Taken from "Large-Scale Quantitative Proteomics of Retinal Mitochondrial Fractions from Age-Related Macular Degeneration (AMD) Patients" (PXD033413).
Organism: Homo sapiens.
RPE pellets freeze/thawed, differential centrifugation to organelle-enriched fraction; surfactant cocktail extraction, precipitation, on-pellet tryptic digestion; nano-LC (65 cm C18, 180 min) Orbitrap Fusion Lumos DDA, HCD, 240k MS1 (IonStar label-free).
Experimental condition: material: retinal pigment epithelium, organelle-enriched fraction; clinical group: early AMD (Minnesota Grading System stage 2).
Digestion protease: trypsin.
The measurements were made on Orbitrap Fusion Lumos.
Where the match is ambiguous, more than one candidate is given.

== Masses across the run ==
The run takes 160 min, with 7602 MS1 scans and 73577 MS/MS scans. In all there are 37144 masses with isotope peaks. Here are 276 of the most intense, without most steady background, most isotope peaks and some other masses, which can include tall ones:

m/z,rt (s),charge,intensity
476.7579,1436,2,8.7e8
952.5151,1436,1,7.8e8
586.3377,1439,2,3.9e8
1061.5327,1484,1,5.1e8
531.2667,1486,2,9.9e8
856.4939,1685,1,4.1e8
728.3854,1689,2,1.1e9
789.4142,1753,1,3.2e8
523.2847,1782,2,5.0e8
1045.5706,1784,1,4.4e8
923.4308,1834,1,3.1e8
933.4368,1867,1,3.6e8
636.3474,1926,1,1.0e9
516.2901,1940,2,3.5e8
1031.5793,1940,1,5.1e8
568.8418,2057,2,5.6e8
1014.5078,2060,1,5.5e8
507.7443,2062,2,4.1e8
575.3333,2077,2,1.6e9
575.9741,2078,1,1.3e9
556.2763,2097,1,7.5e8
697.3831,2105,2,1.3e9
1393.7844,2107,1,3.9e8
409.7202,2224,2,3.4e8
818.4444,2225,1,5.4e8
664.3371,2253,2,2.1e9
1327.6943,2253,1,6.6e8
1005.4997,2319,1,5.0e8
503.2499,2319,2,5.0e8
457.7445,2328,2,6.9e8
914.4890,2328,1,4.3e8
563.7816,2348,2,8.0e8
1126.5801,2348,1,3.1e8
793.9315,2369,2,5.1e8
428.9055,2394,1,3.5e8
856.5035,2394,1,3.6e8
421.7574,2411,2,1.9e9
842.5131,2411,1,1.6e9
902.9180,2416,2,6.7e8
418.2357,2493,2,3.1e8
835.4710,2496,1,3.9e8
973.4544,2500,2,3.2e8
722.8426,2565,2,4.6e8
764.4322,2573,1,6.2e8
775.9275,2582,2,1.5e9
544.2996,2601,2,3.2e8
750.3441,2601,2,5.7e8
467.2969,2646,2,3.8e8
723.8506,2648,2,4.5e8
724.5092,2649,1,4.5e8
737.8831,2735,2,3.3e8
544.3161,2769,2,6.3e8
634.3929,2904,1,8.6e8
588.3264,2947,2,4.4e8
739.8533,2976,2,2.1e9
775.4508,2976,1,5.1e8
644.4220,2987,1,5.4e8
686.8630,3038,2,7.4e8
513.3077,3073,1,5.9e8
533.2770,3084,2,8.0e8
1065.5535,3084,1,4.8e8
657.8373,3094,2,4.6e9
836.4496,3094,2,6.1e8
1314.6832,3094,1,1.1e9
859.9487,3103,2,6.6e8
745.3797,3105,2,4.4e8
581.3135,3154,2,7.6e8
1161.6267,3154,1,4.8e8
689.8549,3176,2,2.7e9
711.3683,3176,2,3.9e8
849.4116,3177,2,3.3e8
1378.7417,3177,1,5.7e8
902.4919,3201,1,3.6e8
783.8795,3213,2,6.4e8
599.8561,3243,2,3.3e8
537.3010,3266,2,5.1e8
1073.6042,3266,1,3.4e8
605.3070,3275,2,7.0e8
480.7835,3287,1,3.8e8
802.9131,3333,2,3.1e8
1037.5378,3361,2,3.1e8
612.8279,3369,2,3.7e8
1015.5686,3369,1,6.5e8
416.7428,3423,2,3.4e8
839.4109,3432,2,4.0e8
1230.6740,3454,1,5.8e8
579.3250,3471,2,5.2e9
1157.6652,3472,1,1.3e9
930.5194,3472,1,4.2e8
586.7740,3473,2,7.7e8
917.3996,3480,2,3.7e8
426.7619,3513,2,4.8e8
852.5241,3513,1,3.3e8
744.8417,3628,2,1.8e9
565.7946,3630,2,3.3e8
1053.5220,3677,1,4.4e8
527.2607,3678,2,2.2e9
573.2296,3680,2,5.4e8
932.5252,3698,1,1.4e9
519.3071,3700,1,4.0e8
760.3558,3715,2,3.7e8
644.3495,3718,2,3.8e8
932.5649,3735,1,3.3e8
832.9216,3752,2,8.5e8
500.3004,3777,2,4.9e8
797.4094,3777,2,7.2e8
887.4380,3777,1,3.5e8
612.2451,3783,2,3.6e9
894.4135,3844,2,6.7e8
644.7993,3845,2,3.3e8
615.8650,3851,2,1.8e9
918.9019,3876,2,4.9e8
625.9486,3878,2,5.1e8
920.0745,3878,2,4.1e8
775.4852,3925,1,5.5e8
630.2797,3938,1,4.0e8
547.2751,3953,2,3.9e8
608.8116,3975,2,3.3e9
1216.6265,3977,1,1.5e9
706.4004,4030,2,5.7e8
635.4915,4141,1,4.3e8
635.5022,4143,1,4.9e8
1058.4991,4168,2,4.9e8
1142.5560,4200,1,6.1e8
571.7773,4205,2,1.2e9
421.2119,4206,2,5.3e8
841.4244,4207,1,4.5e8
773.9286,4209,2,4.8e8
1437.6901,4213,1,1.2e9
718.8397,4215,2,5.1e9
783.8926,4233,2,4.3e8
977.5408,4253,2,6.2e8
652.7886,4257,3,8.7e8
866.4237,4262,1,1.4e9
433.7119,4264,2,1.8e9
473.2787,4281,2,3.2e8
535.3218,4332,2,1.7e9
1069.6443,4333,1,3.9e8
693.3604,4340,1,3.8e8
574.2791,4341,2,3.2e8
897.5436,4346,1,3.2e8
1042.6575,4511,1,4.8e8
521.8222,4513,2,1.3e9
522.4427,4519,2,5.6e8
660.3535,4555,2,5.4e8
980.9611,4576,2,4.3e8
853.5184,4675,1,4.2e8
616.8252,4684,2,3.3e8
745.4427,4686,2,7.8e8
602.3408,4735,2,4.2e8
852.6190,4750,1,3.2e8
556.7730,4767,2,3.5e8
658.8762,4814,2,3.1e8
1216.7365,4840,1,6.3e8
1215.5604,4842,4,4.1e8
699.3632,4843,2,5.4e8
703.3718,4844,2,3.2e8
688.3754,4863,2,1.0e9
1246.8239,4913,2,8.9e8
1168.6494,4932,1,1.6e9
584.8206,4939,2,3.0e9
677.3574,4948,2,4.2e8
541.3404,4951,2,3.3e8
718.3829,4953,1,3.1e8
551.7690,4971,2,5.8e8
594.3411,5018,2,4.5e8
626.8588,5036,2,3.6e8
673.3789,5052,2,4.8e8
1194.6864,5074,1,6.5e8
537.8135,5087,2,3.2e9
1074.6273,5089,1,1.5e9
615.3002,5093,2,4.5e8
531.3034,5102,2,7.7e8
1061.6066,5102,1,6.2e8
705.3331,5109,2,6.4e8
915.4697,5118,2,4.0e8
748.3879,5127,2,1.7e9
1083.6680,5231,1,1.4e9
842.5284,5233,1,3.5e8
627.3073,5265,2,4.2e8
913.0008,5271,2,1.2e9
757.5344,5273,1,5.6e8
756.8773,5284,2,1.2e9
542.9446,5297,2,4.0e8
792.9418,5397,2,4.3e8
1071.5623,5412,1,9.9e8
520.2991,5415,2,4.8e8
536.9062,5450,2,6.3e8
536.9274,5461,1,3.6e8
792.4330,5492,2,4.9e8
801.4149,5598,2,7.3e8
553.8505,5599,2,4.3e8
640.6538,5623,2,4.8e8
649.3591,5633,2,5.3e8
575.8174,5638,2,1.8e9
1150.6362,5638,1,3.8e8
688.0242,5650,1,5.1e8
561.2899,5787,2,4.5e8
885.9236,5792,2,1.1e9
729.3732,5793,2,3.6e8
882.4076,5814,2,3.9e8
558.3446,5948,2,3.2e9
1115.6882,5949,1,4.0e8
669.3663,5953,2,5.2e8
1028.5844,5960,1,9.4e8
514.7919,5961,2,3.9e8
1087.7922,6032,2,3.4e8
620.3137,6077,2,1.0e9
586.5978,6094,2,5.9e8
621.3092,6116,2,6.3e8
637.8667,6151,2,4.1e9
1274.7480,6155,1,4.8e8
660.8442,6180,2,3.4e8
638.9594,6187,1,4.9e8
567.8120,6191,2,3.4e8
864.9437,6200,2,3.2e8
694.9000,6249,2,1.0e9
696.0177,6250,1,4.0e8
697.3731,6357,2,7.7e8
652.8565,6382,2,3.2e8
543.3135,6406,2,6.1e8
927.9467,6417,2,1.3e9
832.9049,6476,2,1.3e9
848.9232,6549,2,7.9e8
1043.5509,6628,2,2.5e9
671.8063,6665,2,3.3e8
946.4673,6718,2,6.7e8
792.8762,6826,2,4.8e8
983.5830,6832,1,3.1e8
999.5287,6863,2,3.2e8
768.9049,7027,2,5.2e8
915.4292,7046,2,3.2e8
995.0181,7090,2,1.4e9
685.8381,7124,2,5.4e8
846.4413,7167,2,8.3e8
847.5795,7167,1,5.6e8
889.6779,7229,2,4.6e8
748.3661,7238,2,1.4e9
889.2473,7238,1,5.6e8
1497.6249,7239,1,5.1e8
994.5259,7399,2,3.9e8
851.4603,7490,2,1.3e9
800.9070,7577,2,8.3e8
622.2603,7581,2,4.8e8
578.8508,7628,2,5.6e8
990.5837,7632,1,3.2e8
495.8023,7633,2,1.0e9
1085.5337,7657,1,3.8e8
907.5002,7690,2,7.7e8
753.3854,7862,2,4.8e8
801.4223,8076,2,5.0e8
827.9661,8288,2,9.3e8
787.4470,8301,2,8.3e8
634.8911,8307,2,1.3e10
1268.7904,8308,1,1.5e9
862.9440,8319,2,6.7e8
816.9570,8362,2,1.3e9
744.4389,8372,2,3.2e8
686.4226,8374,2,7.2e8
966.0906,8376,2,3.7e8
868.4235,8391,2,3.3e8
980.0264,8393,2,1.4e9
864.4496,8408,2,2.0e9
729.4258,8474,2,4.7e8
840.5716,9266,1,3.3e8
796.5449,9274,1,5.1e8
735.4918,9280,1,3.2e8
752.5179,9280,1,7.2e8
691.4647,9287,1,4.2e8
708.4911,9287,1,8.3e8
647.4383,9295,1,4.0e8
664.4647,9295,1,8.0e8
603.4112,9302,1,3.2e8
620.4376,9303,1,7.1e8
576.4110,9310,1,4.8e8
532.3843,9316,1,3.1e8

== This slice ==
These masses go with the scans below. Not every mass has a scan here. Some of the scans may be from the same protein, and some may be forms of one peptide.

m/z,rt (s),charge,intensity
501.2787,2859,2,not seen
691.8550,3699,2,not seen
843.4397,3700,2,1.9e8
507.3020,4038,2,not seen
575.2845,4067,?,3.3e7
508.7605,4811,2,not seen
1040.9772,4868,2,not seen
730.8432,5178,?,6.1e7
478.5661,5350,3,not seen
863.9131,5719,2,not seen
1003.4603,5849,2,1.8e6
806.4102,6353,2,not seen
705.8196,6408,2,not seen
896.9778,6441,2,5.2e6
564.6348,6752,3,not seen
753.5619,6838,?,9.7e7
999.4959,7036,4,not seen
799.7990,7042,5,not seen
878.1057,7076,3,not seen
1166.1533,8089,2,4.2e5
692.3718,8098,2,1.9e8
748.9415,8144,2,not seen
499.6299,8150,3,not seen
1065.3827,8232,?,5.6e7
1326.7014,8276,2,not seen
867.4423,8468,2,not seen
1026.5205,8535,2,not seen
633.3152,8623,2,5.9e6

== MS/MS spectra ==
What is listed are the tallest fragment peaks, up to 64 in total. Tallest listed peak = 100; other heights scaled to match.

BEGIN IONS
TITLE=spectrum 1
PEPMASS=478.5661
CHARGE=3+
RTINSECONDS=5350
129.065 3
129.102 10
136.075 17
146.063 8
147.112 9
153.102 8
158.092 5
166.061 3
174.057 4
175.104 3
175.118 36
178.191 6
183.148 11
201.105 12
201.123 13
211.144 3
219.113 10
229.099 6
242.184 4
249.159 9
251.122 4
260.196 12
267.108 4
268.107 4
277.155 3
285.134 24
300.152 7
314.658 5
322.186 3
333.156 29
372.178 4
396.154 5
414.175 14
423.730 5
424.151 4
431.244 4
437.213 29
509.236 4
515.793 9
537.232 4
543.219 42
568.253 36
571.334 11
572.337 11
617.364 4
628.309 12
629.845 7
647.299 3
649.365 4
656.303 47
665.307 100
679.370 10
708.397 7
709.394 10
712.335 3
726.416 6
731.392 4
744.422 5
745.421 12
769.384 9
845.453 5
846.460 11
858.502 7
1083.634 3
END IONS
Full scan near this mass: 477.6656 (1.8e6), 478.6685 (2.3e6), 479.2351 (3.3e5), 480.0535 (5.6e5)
Marked peaks: 665.307: y5 | 656.303: b5 | 543.219: b4 | 175.118: y1 | 568.253: y4 | 333.156: y5(2+) | 437.213: y3 | 285.134: b2 | 414.175: b3 | 628.309: a5 | 201.105: internal PM-CO | 183.148: internal LP-CO | 219.113: y3(2+) | 769.384: b6 | 229.099: internal PM | 158.092: y1-NH3 | 509.236: internal HEEI | 267.108: internal HE | 372.178: internal EEI | 211.144: internal LP | 647.299: y5-H2O
What it could be:
  FHEEILPMFDR (confidence 99%)
Source protein: Rod cGMP-specific 3',5'-cyclic phosphodiesterase subunit beta (PDE6B, P35913)

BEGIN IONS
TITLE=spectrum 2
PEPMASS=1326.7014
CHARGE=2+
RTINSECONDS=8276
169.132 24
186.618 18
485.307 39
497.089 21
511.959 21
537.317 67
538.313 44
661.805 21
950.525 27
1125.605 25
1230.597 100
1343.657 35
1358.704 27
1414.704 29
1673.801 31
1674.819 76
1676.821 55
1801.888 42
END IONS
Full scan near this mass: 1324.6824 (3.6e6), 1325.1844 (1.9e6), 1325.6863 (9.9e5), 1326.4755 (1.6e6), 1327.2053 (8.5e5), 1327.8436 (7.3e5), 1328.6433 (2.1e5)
Marked peaks: 1230.597: y9 | 1801.888: y14 | 485.307: b5 | 1343.657: y10 | 1673.801: y13 | 1414.704: y11
What it could be:
  KSVGLPVAVQC[+57.0215]VALPWQEELC[+57.0215]LR (confidence 90%)
Source protein: Fatty-acid amide hydrolase 1 (FAAH, O00519)

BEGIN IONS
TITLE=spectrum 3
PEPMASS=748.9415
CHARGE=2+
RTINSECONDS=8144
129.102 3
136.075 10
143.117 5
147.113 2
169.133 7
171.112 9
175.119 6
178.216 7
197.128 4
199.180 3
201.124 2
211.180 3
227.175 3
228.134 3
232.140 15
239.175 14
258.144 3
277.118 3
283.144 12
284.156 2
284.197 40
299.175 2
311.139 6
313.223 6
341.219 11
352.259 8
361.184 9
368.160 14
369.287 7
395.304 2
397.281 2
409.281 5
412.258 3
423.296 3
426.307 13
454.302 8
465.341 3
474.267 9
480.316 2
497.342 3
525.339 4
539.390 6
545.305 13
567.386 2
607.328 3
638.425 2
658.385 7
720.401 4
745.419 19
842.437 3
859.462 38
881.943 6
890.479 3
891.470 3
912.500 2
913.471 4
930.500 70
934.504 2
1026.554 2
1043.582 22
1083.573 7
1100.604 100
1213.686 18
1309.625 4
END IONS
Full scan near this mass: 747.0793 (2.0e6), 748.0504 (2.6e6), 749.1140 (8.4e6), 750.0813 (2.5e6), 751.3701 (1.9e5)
Marked peaks: 1100.604: y11 | 930.500: y9 | 284.197: b3 | 859.462: y8 | 1043.582: y10 | 745.419: y7 | 1213.686: y12 | 232.140: y2 | 426.307: a5 | 545.305: y5 | 341.219: internal GLLG | 361.184: y3 | 171.112: b2 | 474.267: y4 | 454.302: b5 | 658.385: y6 | 369.287: a4 | 1083.573: y11-NH3 | 175.119: y1 | 539.390: a6 | 143.117: a2 | 913.471: y9-NH3 | 199.180: internal LL-CO | 227.175: internal LL | 842.437: y8-NH3 | 1026.554: y10-NH3 | 567.386: b6 | 397.281: b4 | 638.425: b7 | 201.124: internal SL
What it could be:
  LGLLGLANSLAIEGR (confidence 99%)
Source protein: Peroxisomal multifunctional enzyme type 2 (HSD17B4, P51659)

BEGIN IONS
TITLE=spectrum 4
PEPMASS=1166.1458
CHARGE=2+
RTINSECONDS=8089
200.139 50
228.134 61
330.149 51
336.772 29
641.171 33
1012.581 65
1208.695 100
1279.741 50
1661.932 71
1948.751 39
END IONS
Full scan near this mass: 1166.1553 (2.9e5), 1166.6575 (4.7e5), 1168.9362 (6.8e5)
Marked peaks: 1208.695: y11 | 1661.932: y15 | 1012.581: y9 | 228.134: b2 | 330.149: internal PMT | 200.139: a2 | 1279.741: y12
What it could be:
  NILPMTPVWAPVPNLNADLKK (confidence 90%)
Source protein: Protein transport protein Sec24B (SEC24B, O95487)

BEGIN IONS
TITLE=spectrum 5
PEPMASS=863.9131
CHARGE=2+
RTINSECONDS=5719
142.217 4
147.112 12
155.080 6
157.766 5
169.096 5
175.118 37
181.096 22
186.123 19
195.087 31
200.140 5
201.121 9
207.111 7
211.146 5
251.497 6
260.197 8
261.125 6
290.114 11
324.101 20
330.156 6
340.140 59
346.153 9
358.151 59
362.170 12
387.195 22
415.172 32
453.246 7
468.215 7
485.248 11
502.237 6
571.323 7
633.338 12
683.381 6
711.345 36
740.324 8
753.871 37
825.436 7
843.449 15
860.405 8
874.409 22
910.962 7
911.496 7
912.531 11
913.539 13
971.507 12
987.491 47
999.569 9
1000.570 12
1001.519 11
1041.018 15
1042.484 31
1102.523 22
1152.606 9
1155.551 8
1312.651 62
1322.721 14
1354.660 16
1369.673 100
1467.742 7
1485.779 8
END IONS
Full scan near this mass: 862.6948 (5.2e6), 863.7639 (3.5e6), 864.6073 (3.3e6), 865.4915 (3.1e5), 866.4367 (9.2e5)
Marked peaks: 1369.673: y11 | 1312.651: y10 | 358.151: b3 | 340.140: b3-H2O | 987.491: y7 | 753.871: y12(2+) | 175.118: y1 | 711.345: y5 | 415.172: b4 | 195.087: internal HG | 1102.523: y8 | 874.409: y6 | 485.248: y3 | 330.156: a3 | 261.125: internal YP | 155.080: internal GP | 211.146: internal PL
What it could be:
  GYHGPLDLYPEFYR (confidence 99%)
Source protein: Alpha-1,2-mannosyltransferase ALG9 (ALG9, Q9H6U8)

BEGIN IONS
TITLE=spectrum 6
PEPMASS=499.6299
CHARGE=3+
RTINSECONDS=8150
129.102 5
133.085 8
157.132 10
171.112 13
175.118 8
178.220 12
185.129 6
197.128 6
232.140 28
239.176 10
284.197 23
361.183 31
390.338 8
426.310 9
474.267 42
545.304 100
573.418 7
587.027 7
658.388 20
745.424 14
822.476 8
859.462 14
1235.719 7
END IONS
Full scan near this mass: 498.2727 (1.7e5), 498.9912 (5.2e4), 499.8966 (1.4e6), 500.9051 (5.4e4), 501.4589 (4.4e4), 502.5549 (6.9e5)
Same neutral mass as scan 3, in a different charge state and at about the same time. Shared peaks include that scan's y1, y2, y3, y4, y5, y6, y7 and y8.
Marked peaks: 545.304: y5 | 474.267: y4 | 361.183: y3 | 232.140: y2 | 284.197: b3 | 658.388: y6 | 745.424: y7 | 859.462: y8 | 171.112: b2 | 157.132: internal LA-CO | 175.118: y1 | 822.476: b9-NH3 | 185.129: internal LA
What it could be:
  LGLLGLANSLAIEGR (confidence 99%)
Source protein: Peroxisomal multifunctional enzyme type 2 (HSD17B4, P51659)

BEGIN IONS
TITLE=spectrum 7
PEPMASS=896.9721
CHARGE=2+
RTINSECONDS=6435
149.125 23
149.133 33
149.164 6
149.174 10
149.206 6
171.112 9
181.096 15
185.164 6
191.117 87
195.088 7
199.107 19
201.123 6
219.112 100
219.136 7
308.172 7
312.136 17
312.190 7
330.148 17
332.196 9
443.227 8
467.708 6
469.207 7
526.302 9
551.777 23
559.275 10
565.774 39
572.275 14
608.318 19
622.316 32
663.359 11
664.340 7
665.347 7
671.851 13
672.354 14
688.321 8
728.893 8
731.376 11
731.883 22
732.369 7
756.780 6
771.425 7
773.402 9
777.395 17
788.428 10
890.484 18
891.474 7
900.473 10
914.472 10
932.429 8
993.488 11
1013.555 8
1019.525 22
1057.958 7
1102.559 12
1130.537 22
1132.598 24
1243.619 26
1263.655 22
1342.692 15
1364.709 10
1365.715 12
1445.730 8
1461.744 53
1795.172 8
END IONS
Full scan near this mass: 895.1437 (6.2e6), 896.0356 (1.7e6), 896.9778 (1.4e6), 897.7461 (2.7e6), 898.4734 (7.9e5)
Marked peaks: 219.112: b2 | 191.117: a2 | 1461.744: b13 | 1132.598: y10 | 1263.655: y11 | 1019.525: y9 | 890.484: y8 | 330.148: internal PTM | 312.136: internal PTM-H2O | 777.395: y7 | 572.275: internal PTMLE | 1365.715: y12 M+1 | 663.359: y6 | 731.376: b13(2+) | 1364.709: y12 | 526.302: y5 | 332.196: b3 | 308.172: internal GHI | 219.136: y2 | 312.190: internal LPT | 201.123: y2-H2O
What it could be:
  AFLPTMLEINHGHIVT (confidence 99%)
Source protein: Retinol dehydrogenase 10 (RDH10, Q8IZV5)

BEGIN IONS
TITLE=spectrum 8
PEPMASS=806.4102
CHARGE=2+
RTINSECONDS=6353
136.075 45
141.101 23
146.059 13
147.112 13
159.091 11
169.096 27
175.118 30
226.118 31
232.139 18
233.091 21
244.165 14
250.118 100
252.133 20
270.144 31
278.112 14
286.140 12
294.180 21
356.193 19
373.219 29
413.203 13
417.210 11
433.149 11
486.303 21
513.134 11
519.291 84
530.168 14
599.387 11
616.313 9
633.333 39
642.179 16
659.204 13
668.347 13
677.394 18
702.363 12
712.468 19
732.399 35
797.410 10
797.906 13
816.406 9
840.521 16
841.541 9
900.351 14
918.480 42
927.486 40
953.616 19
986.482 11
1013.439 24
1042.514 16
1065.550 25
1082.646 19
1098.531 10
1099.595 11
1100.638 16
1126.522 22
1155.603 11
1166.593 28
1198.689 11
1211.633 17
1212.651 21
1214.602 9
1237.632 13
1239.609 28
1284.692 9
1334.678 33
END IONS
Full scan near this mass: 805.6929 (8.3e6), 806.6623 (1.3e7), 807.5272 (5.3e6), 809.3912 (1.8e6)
Marked peaks: 175.118: y1 | 373.219: y3 | 1239.609: b10 | 1013.439: b8 | 1126.522: b9 | 486.303: y4 | 712.468: y6 | 356.193: y3-NH3 | 1082.646: y9 | 953.616: y8 | 677.394: y11(2+) | 840.521: y7 | 642.179: b5-NH3 | 900.351: b7 | 530.168: b4 | 797.906: parent-NH3(2+) | 659.204: b5 | 599.387: y5 | 513.134: b4-NH3 | 797.410: parent-H2O(2+) | 1098.531: a9
What it could be:
  C[+39.9949]DRDEIQLILPTR (confidence 75%)
Source protein: Rod cGMP-specific 3',5'-cyclic phosphodiesterase subunit beta (PDE6B, P35913), if the peptide is right

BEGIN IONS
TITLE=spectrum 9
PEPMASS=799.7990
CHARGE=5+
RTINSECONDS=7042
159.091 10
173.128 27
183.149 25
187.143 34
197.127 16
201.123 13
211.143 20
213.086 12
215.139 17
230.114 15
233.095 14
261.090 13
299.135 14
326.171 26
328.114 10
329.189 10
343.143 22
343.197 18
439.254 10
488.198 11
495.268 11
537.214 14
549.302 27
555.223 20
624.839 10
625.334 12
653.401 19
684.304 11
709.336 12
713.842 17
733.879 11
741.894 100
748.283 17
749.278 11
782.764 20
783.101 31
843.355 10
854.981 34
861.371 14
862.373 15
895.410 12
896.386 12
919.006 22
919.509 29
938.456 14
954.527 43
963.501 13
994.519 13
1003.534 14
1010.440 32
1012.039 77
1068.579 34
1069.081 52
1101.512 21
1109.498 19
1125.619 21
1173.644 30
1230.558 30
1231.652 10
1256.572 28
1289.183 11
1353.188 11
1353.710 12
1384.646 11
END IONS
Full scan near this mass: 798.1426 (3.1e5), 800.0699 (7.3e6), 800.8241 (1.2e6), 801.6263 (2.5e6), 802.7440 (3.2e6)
Marked peaks: 741.894: y12(2+) | 1012.039: y17(2+) | 1069.081: y18(2+) M+1 | 954.527: y16(2+) | 1068.579: y18(2+) | 854.981: y14(2+) | 783.101: y20(3+) M+1 | 1173.644: y20(2+) | 919.509: y15(2+) M+1 | 326.171: internal DPL | 919.006: y15(2+) | 782.764: y20(3+) | 748.283: b7 | 862.373: b8 M+1 | 1003.534: y17-NH3(2+) | 861.371: b8 | 233.095: a2 | 261.090: b2 | 1353.188: y23(2+) | 1231.652: y10-NH3 | 328.114: internal DDP | 624.839: y10(2+) | 439.254: internal DPLL | 843.355: b8-H2O
What it could be:
  MEDGSLDITQSIEDDPLLDAQLLPHHSLQAHFRPR (confidence 90%)
Source protein: Transmembrane protein 192 (TMEM192, Q8IY95)
Likely interfering peptide: TIQFVDWC[+57.0215]PTGFK, charge 2, m/z 799.89; its peaks: 215.139: b2 | 343.197: b3 | 549.302: y5 | 709.336: y6 | 895.410: y7 | 1010.440: y8 | 1256.572: y10

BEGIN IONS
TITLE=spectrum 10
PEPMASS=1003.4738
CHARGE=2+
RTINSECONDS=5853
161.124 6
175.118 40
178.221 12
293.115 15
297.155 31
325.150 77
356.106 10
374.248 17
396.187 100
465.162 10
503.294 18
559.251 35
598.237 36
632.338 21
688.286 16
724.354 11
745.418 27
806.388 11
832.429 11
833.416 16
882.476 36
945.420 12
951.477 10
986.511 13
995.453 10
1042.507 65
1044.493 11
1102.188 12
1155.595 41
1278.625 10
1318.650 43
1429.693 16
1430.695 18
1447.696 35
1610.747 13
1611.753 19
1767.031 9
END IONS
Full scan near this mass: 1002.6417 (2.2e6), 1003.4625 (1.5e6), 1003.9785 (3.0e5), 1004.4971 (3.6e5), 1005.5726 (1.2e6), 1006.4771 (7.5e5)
Marked peaks: 396.187: b4 | 325.150: b3 | 1042.507: y8 | 1318.650: y10 | 1155.595: y9 | 175.118: y1 | 882.476: y7 | 1447.696: y11 | 559.251: b5 | 297.155: a3 | 745.418: y6 | 632.338: y5 | 1611.753: y12 M+1 | 503.294: y4 | 1430.695: y11-NH3 | 374.248: y3 | 688.286: b6 | 1429.693: y11-H2O | 293.115: internal YE | 1610.747: y12 | 724.354: y11(2+)
What it could be:
  [-17.0265]-QNVAYEYLC[+57.0215]HLEEAKR (confidence 99%)
Source protein: Ras GTPase-activating-like protein IQGAP1 (IQGAP1, P46940)

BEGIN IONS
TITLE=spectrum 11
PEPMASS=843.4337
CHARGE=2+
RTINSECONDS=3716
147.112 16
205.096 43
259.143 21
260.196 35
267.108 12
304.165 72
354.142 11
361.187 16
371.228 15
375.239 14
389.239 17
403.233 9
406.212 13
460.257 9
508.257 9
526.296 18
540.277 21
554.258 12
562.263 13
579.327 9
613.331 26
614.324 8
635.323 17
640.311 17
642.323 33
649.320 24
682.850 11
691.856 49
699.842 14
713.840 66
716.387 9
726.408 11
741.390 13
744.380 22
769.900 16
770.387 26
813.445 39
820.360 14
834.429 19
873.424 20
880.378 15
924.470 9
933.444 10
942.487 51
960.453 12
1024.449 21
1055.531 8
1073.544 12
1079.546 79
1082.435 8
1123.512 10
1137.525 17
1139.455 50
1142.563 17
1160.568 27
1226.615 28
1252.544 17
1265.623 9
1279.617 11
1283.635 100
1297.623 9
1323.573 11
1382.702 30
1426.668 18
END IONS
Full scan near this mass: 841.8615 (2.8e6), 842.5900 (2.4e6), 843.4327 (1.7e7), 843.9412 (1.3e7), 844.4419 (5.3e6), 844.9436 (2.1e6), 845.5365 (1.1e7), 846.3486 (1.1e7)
Marked peaks: 1283.635: y11 | 1079.546: y9 | 304.165: b3 | 713.840: b13(2+) | 942.487: y8 | 691.856: y12(2+) | 205.096: b2 | 813.445: y7 | 260.196: y2 | 642.323: y11(2+) | 1382.702: y12 | 1226.615: y10 | 1160.568: b11 | 613.331: y5 | 770.387: b14(2+) | 649.320: b12(2+) | 744.380: b7 | 540.277: y9(2+) | 873.424: b8 | 834.429: parent-H2O(2+) | 1426.668: b13 | 526.296: y4 | 389.239: y3 | 1142.563: b11-H2O | 640.311: b12-H2O(2+) | 147.112: y1 | 769.900: y14(2+) | 371.228: y3-H2O | 375.239: a4 | 741.390: y13(2+) | 1073.544: b10 | 267.108: internal HE | 960.453: b9 | 354.142: internal HES | 682.850: y12-H2O(2+) | 1279.617: b12-H2O | 726.408: y6 | 1297.623: b12 | 716.387: a7 | 403.233: b4 | 1265.623: y11-H2O | 460.257: b5 | 924.470: y8-H2O | 1055.531: b10-H2O
What it could be:
  FGVVGFHESLSHELK (confidence 99%)
Source protein: Retinol dehydrogenase 10 (RDH10, Q8IZV5)
Likely interfering peptide: GSAFAIGSDGLC[+57.0215]C[+57.0215]QSR, charge 2, m/z 843.37; its peaks: 880.378: y7 | 1082.435: y9 | 1139.455: y10 | 1252.544: y11 | 1323.573: y12

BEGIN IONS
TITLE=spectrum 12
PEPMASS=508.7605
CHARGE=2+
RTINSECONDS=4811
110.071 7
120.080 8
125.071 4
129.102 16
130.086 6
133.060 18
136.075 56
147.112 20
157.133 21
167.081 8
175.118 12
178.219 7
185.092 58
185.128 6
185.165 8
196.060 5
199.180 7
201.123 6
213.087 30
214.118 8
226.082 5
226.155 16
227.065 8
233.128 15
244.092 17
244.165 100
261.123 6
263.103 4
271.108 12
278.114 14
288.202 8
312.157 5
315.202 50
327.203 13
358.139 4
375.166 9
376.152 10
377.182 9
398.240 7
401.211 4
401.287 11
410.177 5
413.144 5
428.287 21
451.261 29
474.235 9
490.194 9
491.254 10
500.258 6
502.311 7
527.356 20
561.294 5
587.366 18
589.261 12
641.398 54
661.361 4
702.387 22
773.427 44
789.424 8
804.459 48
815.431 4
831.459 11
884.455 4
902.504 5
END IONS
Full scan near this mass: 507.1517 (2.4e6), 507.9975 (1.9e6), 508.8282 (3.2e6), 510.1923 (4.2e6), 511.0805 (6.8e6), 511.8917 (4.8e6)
Marked peaks: 773.427: y6 | 702.387: y5 | 587.366: y4 | 244.092: b2 | 175.118: y1 | 401.287: y3 | 288.202: y2 | 227.065: b2-NH3 | 226.082: b2-H2O | 884.455: y7-NH3
What it could be:
  DQADWLLR (confidence 99%)
Source protein: Adenylate cyclase type 9 (ADCY9, O60503)

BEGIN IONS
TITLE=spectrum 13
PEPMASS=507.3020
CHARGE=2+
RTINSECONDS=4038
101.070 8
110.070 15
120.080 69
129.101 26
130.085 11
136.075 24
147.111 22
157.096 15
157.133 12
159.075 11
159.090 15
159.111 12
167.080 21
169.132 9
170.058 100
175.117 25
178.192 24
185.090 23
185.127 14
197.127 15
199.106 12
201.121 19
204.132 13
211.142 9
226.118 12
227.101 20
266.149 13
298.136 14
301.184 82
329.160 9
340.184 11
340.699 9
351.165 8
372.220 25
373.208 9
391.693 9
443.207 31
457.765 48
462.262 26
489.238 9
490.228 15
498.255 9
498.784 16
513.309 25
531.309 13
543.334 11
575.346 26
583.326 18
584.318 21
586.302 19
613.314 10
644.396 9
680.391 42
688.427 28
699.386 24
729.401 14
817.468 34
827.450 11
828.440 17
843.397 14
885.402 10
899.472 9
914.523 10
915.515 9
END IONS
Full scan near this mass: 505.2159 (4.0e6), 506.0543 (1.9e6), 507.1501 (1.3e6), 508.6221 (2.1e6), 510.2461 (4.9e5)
Marked peaks: 457.765: y8(2+) | 817.468: y7 | 688.427: y6 | 575.346: y5 | 462.262: y4 | 175.117: y1 | 498.784: parent-NH3(2+) | 197.127: b2 | 914.523: y8 | 169.132: a2
What it could be:
  VPEIISSIR (confidence 99%)
Source protein: TBC1 domain family member 1 (TBC1D1, Q86TI0)

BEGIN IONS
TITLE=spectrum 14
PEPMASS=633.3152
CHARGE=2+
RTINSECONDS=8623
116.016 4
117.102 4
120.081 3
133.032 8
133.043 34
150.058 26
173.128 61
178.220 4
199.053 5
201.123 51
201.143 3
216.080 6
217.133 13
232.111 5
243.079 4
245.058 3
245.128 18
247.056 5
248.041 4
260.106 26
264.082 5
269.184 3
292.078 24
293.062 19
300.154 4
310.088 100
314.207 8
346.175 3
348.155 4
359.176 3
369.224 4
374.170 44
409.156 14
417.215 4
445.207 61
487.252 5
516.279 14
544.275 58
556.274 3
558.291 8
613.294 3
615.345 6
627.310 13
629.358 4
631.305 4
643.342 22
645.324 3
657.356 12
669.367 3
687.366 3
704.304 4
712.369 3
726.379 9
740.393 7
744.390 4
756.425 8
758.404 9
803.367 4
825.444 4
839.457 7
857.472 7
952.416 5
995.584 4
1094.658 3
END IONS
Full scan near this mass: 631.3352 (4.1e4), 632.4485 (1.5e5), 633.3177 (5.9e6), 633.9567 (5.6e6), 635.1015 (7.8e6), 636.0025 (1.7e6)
Marked peaks: 310.088: y2 | 445.207: internal PFEA | 173.128: a2 | 544.275: internal PFEAV | 201.123: b2 | 374.170: internal PFE | 133.043: imm C(cam) | 150.058: y1 | 292.078: y2-H2O | 643.342: internal PFEAVV | 409.156: y3 | 758.404: b7 | 314.207: b3 | 839.457: b8-H2O | 740.393: b7-H2O | 857.472: b8 | 487.252: internal LPFE | 952.416: y8 | 348.155: internal FEA | 300.154: internal EAV | 669.367: b6-H2O | 359.176: internal VVC[+57.0215] | 687.366: b6 | 120.081: imm F
What it could be:
  SILPFEAVVC[+57.0215]M (confidence 99%)
Source protein: Retinol dehydrogenase 10 (RDH10, Q8IZV5)

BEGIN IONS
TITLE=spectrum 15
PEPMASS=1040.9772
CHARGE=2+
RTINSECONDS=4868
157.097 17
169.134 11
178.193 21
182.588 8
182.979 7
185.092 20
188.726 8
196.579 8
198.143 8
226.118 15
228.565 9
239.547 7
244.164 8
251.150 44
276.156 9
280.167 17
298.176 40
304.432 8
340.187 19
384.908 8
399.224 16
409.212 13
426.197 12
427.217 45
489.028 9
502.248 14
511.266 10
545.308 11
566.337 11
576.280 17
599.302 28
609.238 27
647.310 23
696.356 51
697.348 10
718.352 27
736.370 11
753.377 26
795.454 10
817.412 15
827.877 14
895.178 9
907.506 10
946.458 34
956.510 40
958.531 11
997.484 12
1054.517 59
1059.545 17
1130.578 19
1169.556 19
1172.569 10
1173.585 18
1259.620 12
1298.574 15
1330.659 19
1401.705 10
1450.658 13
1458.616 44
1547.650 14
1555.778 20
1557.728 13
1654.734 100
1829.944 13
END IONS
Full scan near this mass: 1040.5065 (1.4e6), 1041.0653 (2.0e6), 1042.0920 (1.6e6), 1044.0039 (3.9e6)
Marked peaks: 1654.734: y15 | 1054.517: y10 | 696.356: y6 | 427.217: b4 | 1458.616: y13 | 298.176: b3 | 599.302: y5 | 753.377: y7 | 185.092: b2 | 340.187: internal PLE | 1169.556: y11 | 157.097: a2 | 280.167: b3-H2O | 399.224: a4 | 1298.574: y12 | 502.248: y4 | 827.877: y15(2+) | 409.212: b4-H2O | 997.484: y9 | 276.156: y2
What it could be:
  SPLEPVC[+57.0215]EDGPFGPPPEEK (confidence 99%)
Source protein: TBC1 domain family member 1 (TBC1D1, Q86TI0)

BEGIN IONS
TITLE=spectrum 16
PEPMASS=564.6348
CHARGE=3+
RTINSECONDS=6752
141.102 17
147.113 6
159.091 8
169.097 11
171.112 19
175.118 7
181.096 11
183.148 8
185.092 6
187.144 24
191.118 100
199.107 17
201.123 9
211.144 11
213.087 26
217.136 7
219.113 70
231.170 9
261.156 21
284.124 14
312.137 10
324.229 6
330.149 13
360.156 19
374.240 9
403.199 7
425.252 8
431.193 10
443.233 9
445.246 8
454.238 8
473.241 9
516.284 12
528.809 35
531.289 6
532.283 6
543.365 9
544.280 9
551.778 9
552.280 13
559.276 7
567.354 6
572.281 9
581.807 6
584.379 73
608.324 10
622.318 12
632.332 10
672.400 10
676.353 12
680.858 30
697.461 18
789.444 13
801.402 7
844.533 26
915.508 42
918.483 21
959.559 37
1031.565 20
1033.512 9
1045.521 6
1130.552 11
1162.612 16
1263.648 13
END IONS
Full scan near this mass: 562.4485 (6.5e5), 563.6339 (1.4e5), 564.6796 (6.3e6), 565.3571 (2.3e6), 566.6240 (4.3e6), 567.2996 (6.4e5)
Against scan 7, the neutral mass is about 101.05 Da lighter. Recurring here: scan 7's b2. Shifted by that mass: scan 7's y5 to 425.252 (y4 here), y7 to 676.353 (y6 here), y8 to 789.444 (y7 here), y9 to 918.483 (y8 here), y10 to 1031.565 (y9 here).
Marked peaks: 191.118: a2 | 219.113: b2 | 680.858: y12(2+) | 918.483: y8 | 1031.565: y9 | 1162.612: y10 | 789.444: y7 | 330.149: internal PTM | 1263.648: y11 | 516.284: y9(2+) | 676.353: y6 | 632.332: y11(2+) | 312.137: internal PTM-H2O | 231.170: y2 | 443.233: internal LPTM | 454.238: y12(3+) | 425.252: y4 | 581.807: y10(2+)
What it could be:
  AFLPTMLEINHGHIV (confidence 99%)
Source protein: Retinol dehydrogenase 10 (RDH10, Q8IZV5)

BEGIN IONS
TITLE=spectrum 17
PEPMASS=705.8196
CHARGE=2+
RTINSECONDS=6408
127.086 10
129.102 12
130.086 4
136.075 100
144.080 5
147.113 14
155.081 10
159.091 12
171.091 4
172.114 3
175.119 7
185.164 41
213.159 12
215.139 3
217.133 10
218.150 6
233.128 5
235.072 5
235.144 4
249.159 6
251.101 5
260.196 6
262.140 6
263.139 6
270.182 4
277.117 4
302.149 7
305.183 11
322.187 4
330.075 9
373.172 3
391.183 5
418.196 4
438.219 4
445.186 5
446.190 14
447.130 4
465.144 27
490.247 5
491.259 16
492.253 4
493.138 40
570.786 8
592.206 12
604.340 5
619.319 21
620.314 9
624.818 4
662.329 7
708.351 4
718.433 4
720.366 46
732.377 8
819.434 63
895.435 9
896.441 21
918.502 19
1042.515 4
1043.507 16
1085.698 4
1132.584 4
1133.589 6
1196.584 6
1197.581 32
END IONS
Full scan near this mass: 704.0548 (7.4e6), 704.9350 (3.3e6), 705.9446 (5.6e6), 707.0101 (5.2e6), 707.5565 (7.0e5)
Marked peaks: 136.075: imm Y | 819.434: y8 | 720.366: y7 | 493.138: b4 | 465.144: a4 | 619.319: y6 | 918.502: y9 | 491.259: y4 | 147.113: y1 | 592.206: b5 | 159.091: imm W | 129.102: y1-H2O | 305.183: y3 | 330.075: b3 | 1196.584: y11 | 218.150: y2 | 263.139: internal YV | 235.144: internal YV-CO | 130.086: y1-NH3
What it could be:
  C[+39.9949]ADYVVTGAWSAK (confidence 75%)
Source protein: Phosphoserine aminotransferase (PSAT1, Q9Y617), if the peptide is right

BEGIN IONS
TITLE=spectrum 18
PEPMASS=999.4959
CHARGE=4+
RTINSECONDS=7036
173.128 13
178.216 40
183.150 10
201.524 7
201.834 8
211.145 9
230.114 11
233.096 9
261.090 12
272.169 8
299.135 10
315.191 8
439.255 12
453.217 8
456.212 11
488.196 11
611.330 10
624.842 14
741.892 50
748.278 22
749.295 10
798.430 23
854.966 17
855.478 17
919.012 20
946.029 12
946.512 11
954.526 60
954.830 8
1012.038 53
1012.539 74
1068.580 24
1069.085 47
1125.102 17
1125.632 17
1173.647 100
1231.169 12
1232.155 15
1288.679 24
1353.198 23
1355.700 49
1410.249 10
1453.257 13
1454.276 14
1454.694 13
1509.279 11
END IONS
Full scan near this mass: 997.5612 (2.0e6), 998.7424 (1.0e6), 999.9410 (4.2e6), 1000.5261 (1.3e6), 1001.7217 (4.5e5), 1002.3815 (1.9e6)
Same neutral mass as scan 9, in a different charge state and at about the same time. Shared peaks include that scan's y12(2+), y14(2+), y15(2+), y16(2+), y17(2+), y18(2+), y20(2+) and y23(2+).
Marked peaks: 1173.647: y20(2+) | 1012.539: y17(2+) M+1 | 954.526: y16(2+) | 1012.038: y17(2+) | 741.892: y12(2+) | 1069.085: y18(2+) M+1 | 1288.679: y22(2+) | 1068.580: y18(2+) | 1353.198: y23(2+) | 798.430: y13(2+) | 748.278: b7 | 919.012: y15(2+) | 854.966: y14(2+) | 624.842: y10(2+) | 1453.257: y25(2+) | 261.090: b2 | 1231.169: y21(2+) | 439.255: internal DPLL | 230.114: internal TQ | 183.150: internal PL-CO | 211.145: internal PL | 233.096: a2 | 272.169: y2
What it could be:
  MEDGSLDITQSIEDDPLLDAQLLPHHSLQAHFRPR (confidence 99%)
Source protein: Transmembrane protein 192 (TMEM192, Q8IY95)

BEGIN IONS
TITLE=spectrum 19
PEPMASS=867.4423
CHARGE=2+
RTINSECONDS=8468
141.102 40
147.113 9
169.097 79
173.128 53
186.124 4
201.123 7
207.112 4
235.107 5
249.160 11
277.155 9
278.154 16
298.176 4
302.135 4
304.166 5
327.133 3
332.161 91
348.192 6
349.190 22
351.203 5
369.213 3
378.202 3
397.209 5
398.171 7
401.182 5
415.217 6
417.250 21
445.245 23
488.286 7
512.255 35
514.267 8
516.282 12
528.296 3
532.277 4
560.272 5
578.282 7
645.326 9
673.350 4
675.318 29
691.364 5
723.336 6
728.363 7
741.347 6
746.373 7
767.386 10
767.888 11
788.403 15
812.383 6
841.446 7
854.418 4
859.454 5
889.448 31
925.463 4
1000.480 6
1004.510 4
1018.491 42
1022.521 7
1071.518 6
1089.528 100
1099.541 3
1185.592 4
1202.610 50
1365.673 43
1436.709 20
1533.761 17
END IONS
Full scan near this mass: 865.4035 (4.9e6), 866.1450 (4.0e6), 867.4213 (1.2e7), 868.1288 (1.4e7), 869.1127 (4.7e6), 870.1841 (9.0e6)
Marked peaks: 1089.528: y9 | 332.161: y3-NH3 | 169.097: internal PA | 173.128: a2 | 1202.610: y10 | 1365.673: y11 | 1018.491: y8 | 141.102: internal PA-CO | 512.255: y4 | 889.448: y7 | 675.318: y5 | 445.245: internal IPAY | 349.190: y3 | 1436.709: y12 | 1533.761: y13 | 278.154: y2 | 788.403: y6 | 516.282: internal PAYLA | 767.888: y13(2+) M+1 | 249.160: internal YL-CO | 767.386: y13(2+) | 147.113: y1 | 645.326: internal PAYLAE | 277.155: internal YL | 514.267: b5-H2O | 201.123: b2 | 398.171: internal YYA | 348.192: internal AYL | 1071.518: y9-H2O | 1000.480: y8-H2O | 415.217: internal LAET | 235.107: internal AY | 351.203: b4-H2O | 1185.592: y10-NH3 | 532.277: b5 | 207.112: internal AY-CO | 302.135: internal AET | 298.176: b3 | 327.133: internal YY | 378.202: internal TLY | 369.213: b4
What it could be:
  SIPAYLAETLYYAMK (confidence 99%)
Source protein: Annexin A5 (ANXA5, P08758)

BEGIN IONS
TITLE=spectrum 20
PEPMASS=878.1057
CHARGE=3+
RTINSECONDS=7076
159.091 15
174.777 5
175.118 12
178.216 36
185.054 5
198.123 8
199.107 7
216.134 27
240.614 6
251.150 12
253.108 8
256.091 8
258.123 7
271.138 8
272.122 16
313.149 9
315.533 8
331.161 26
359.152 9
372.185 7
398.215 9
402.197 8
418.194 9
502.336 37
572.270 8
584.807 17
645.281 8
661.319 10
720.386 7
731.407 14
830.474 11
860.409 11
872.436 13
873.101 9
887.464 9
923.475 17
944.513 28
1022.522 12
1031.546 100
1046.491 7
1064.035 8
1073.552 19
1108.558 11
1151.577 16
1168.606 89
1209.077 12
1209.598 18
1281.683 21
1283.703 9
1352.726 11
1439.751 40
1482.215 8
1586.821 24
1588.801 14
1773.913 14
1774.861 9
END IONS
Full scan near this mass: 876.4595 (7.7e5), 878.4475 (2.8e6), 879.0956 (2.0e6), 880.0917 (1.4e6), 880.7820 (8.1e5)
Marked peaks: 1031.546: y9 | 1168.606: y10 | 1439.751: y13 | 502.336: y4 | 944.513: y8 | 216.134: b2 | 331.161: b3 | 1586.821: y14 | 1281.683: y11 | 584.807: y10(2+) | 1151.577: y21(2+) | 159.091: imm W | 731.407: y6 | 872.436: parent-NH3(3+) | 1209.077: y22(2+) | 251.150: internal IH | 175.118: y1 | 830.474: y7 | 860.409: b9 | 1352.726: y12 | 661.319: b7 | 313.149: b3-H2O | 418.194: b4 | 198.123: b2-H2O | 1064.035: y19-NH3(2+) | 572.270: b6-H2O | 271.138: internal AQA | 402.197: internal KDSA | 1046.491: b10 | 372.185: internal ATAQ | 199.107: b2-NH3 | 720.386: y13(2+) | 258.123: internal AW
What it could be:
  SKDSATAQAWFSAIHSNVNDLLTR (confidence 99%)
Source protein: Beta-1-syntrophin (SNTB1, Q13884)

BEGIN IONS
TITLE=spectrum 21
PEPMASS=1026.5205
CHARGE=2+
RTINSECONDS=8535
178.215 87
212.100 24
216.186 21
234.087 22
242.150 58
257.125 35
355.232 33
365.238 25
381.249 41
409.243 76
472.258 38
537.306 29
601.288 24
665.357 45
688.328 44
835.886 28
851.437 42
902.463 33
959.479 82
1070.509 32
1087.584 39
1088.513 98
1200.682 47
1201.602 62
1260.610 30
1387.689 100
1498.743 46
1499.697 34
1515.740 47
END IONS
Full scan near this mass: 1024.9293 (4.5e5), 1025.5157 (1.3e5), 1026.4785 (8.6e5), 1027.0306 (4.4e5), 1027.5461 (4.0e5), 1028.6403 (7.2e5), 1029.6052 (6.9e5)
Marked peaks: 1387.689: y12 | 1088.513: y10 | 959.479: y9 | 409.243: b4 | 1201.602: y11 | 242.150: internal IQ | 1515.740: y13 | 1498.743: y13-NH3 | 665.357: b6 | 688.328: y6 | 851.437: b7 | 381.249: a4 | 472.258: y4 | 257.125: internal QQ | 355.232: internal IIQ | 902.463: y8 | 1070.509: y10-H2O | 537.306: b5 | 601.288: y5
What it could be:
  [-17.0265]-QAIIQQWLEGTLSESTHK (confidence 99%)
Source protein: Conserved oligomeric Golgi complex subunit 2 (COG2, Q14746)

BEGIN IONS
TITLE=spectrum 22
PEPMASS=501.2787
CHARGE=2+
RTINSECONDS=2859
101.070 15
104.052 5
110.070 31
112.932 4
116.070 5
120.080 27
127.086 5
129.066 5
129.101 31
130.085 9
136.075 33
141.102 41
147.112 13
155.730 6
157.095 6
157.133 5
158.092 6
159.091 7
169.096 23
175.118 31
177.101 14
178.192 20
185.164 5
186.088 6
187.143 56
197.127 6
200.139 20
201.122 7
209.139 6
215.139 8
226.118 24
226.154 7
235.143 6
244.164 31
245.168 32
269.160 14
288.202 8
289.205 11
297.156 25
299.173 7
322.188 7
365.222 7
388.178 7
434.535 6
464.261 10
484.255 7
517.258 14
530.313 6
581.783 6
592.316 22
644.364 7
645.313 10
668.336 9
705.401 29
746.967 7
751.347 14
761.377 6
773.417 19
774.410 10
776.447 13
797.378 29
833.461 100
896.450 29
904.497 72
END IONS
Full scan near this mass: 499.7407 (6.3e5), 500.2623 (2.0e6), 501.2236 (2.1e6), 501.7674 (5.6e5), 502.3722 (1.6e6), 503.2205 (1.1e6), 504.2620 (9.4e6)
Marked peaks: 833.461: y8 | 904.497: y9 | 141.102: a2 | 175.118: y1 | 705.401: y6 | 120.080: imm F | 297.156: b4 | 226.118: b3 | 169.096: b2 | 592.316: y5 | 101.070: imm Q | 269.160: a4 | 776.447: y7 | 464.261: y4 | 322.188: y2 | 158.092: y1-NH3 | 129.066: internal AG
What it could be:
  PAGALQAAFR (confidence 99%)
Source protein: Tapasin (TAPBP, O15533)

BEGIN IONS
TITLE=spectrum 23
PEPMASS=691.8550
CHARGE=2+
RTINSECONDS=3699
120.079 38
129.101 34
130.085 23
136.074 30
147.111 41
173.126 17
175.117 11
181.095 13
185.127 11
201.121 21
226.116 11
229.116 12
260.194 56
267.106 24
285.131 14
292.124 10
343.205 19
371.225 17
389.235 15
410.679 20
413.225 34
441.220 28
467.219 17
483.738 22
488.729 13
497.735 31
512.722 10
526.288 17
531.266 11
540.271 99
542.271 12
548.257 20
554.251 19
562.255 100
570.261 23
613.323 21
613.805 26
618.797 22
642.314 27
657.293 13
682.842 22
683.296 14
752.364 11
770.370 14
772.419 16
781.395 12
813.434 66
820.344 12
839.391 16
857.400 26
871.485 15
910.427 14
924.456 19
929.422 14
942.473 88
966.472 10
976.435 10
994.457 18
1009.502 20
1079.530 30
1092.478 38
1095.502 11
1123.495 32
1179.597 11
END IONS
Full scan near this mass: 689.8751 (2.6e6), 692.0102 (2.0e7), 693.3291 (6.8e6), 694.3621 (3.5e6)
Relative to scan 11, this peptide measures about 303.16 Da lighter. Recurring here: that scan's y3, y4, y5, y7, y8, y9, y9(2+) and y11(2+). Shifted by that mass: that scan's b7 to 441.220 (b4 here), b8 to 570.261 (b5 here), b9 to 657.293 (b6 here), b10 to 770.370 (b7 here), b11 to 857.400 (b8 here).
Marked peaks: 562.255: b10(2+) | 540.271: y9(2+) | 942.473: y8 | 813.434: y7 | 260.194: y2 | 147.111: y1 | 120.079: imm F | 129.101: a2 | 413.225: a4 | 1123.495: b10 | 497.735: b9(2+) | 1079.530: y9 | 441.220: b4 | 642.314: y11(2+) | 857.400: b8 | 613.805: y10(2+) | 267.106: internal HE | 570.261: b5 | 130.085: y1-NH3 | 618.797: b11(2+) | 682.842: parent-H2O(2+) | 613.323: y5 | 201.121: internal SL | 924.456: y8-H2O | 994.457: b9 | 467.219: internal HESL | 173.126: internal SL-CO | 526.288: y4 | 371.225: y3-H2O | 839.391: b8-H2O | 389.235: y3 | 285.131: internal FH | 770.370: b7 | 488.729: b9-H2O(2+) | 657.293: b6 | 531.266: y9-H2O(2+) | 752.364: b7-H2O | 1095.502: a10 | 966.472: a9
What it could be:
  VGFHESLSHELK (confidence 99%)
Source protein: Retinol dehydrogenase 10 (RDH10, Q8IZV5)

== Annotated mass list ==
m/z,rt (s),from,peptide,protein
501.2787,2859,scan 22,PAGALQAAFR,TAPBP
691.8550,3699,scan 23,VGFHESLSHELK,RDH10
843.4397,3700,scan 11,FGVVGFHESLSHELK,RDH10
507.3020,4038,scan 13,VPEIISSIR,TBC1D1
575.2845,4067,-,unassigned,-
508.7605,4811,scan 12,DQADWLLR,ADCY9
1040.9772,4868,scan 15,SPLEPVC[+57.0215]EDGPFGPPPEEK,TBC1D1
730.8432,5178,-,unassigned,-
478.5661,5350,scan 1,FHEEILPMFDR,PDE6B
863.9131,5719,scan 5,GYHGPLDLYPEFYR,ALG9
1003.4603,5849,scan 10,[-17.0265]-QNVAYEYLC[+57.0215]HLEEAKR,IQGAP1
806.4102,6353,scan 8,C[+39.9949]DRDEIQLILPTR (uncertain),"PDE6B, if the peptide is right"
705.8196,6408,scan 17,C[+39.9949]ADYVVTGAWSAK (uncertain),"PSAT1, if the peptide is right"
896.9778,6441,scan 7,AFLPTMLEINHGHIVT,RDH10
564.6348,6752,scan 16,AFLPTMLEINHGHIV,RDH10
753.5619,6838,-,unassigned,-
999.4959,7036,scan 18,MEDGSLDITQSIEDDPLLDAQLLPHHSLQAHFRPR,TMEM192
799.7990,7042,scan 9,MEDGSLDITQSIEDDPLLDAQLLPHHSLQAHFRPR,TMEM192
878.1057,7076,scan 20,SKDSATAQAWFSAIHSNVNDLLTR,SNTB1
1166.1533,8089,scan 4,NILPMTPVWAPVPNLNADLKK,SEC24B
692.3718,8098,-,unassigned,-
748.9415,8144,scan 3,LGLLGLANSLAIEGR,HSD17B4
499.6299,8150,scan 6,LGLLGLANSLAIEGR,HSD17B4
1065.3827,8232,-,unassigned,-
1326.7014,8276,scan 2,KSVGLPVAVQC[+57.0215]VALPWQEELC[+57.0215]LR,FAAH
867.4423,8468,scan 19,SIPAYLAETLYYAMK,ANXA5
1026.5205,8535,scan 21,[-17.0265]-QAIIQQWLEGTLSESTHK,COG2
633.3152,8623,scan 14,SILPFEAVVC[+57.0215]M,RDH10

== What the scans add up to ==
- Scans 7, 11, 14, 16 and 23: 5 peptides of Retinol dehydrogenase 10 (RDH10, Q8IZV5). These scans cover residues 179-194, 215-229 and 301-311 of its 341 residues.
- Scans 13 and 15: 2 peptides of TBC1 domain family member 1 (TBC1D1, Q86TI0). These scans cover residues 140-148 and 695-713 of its 1168 residues.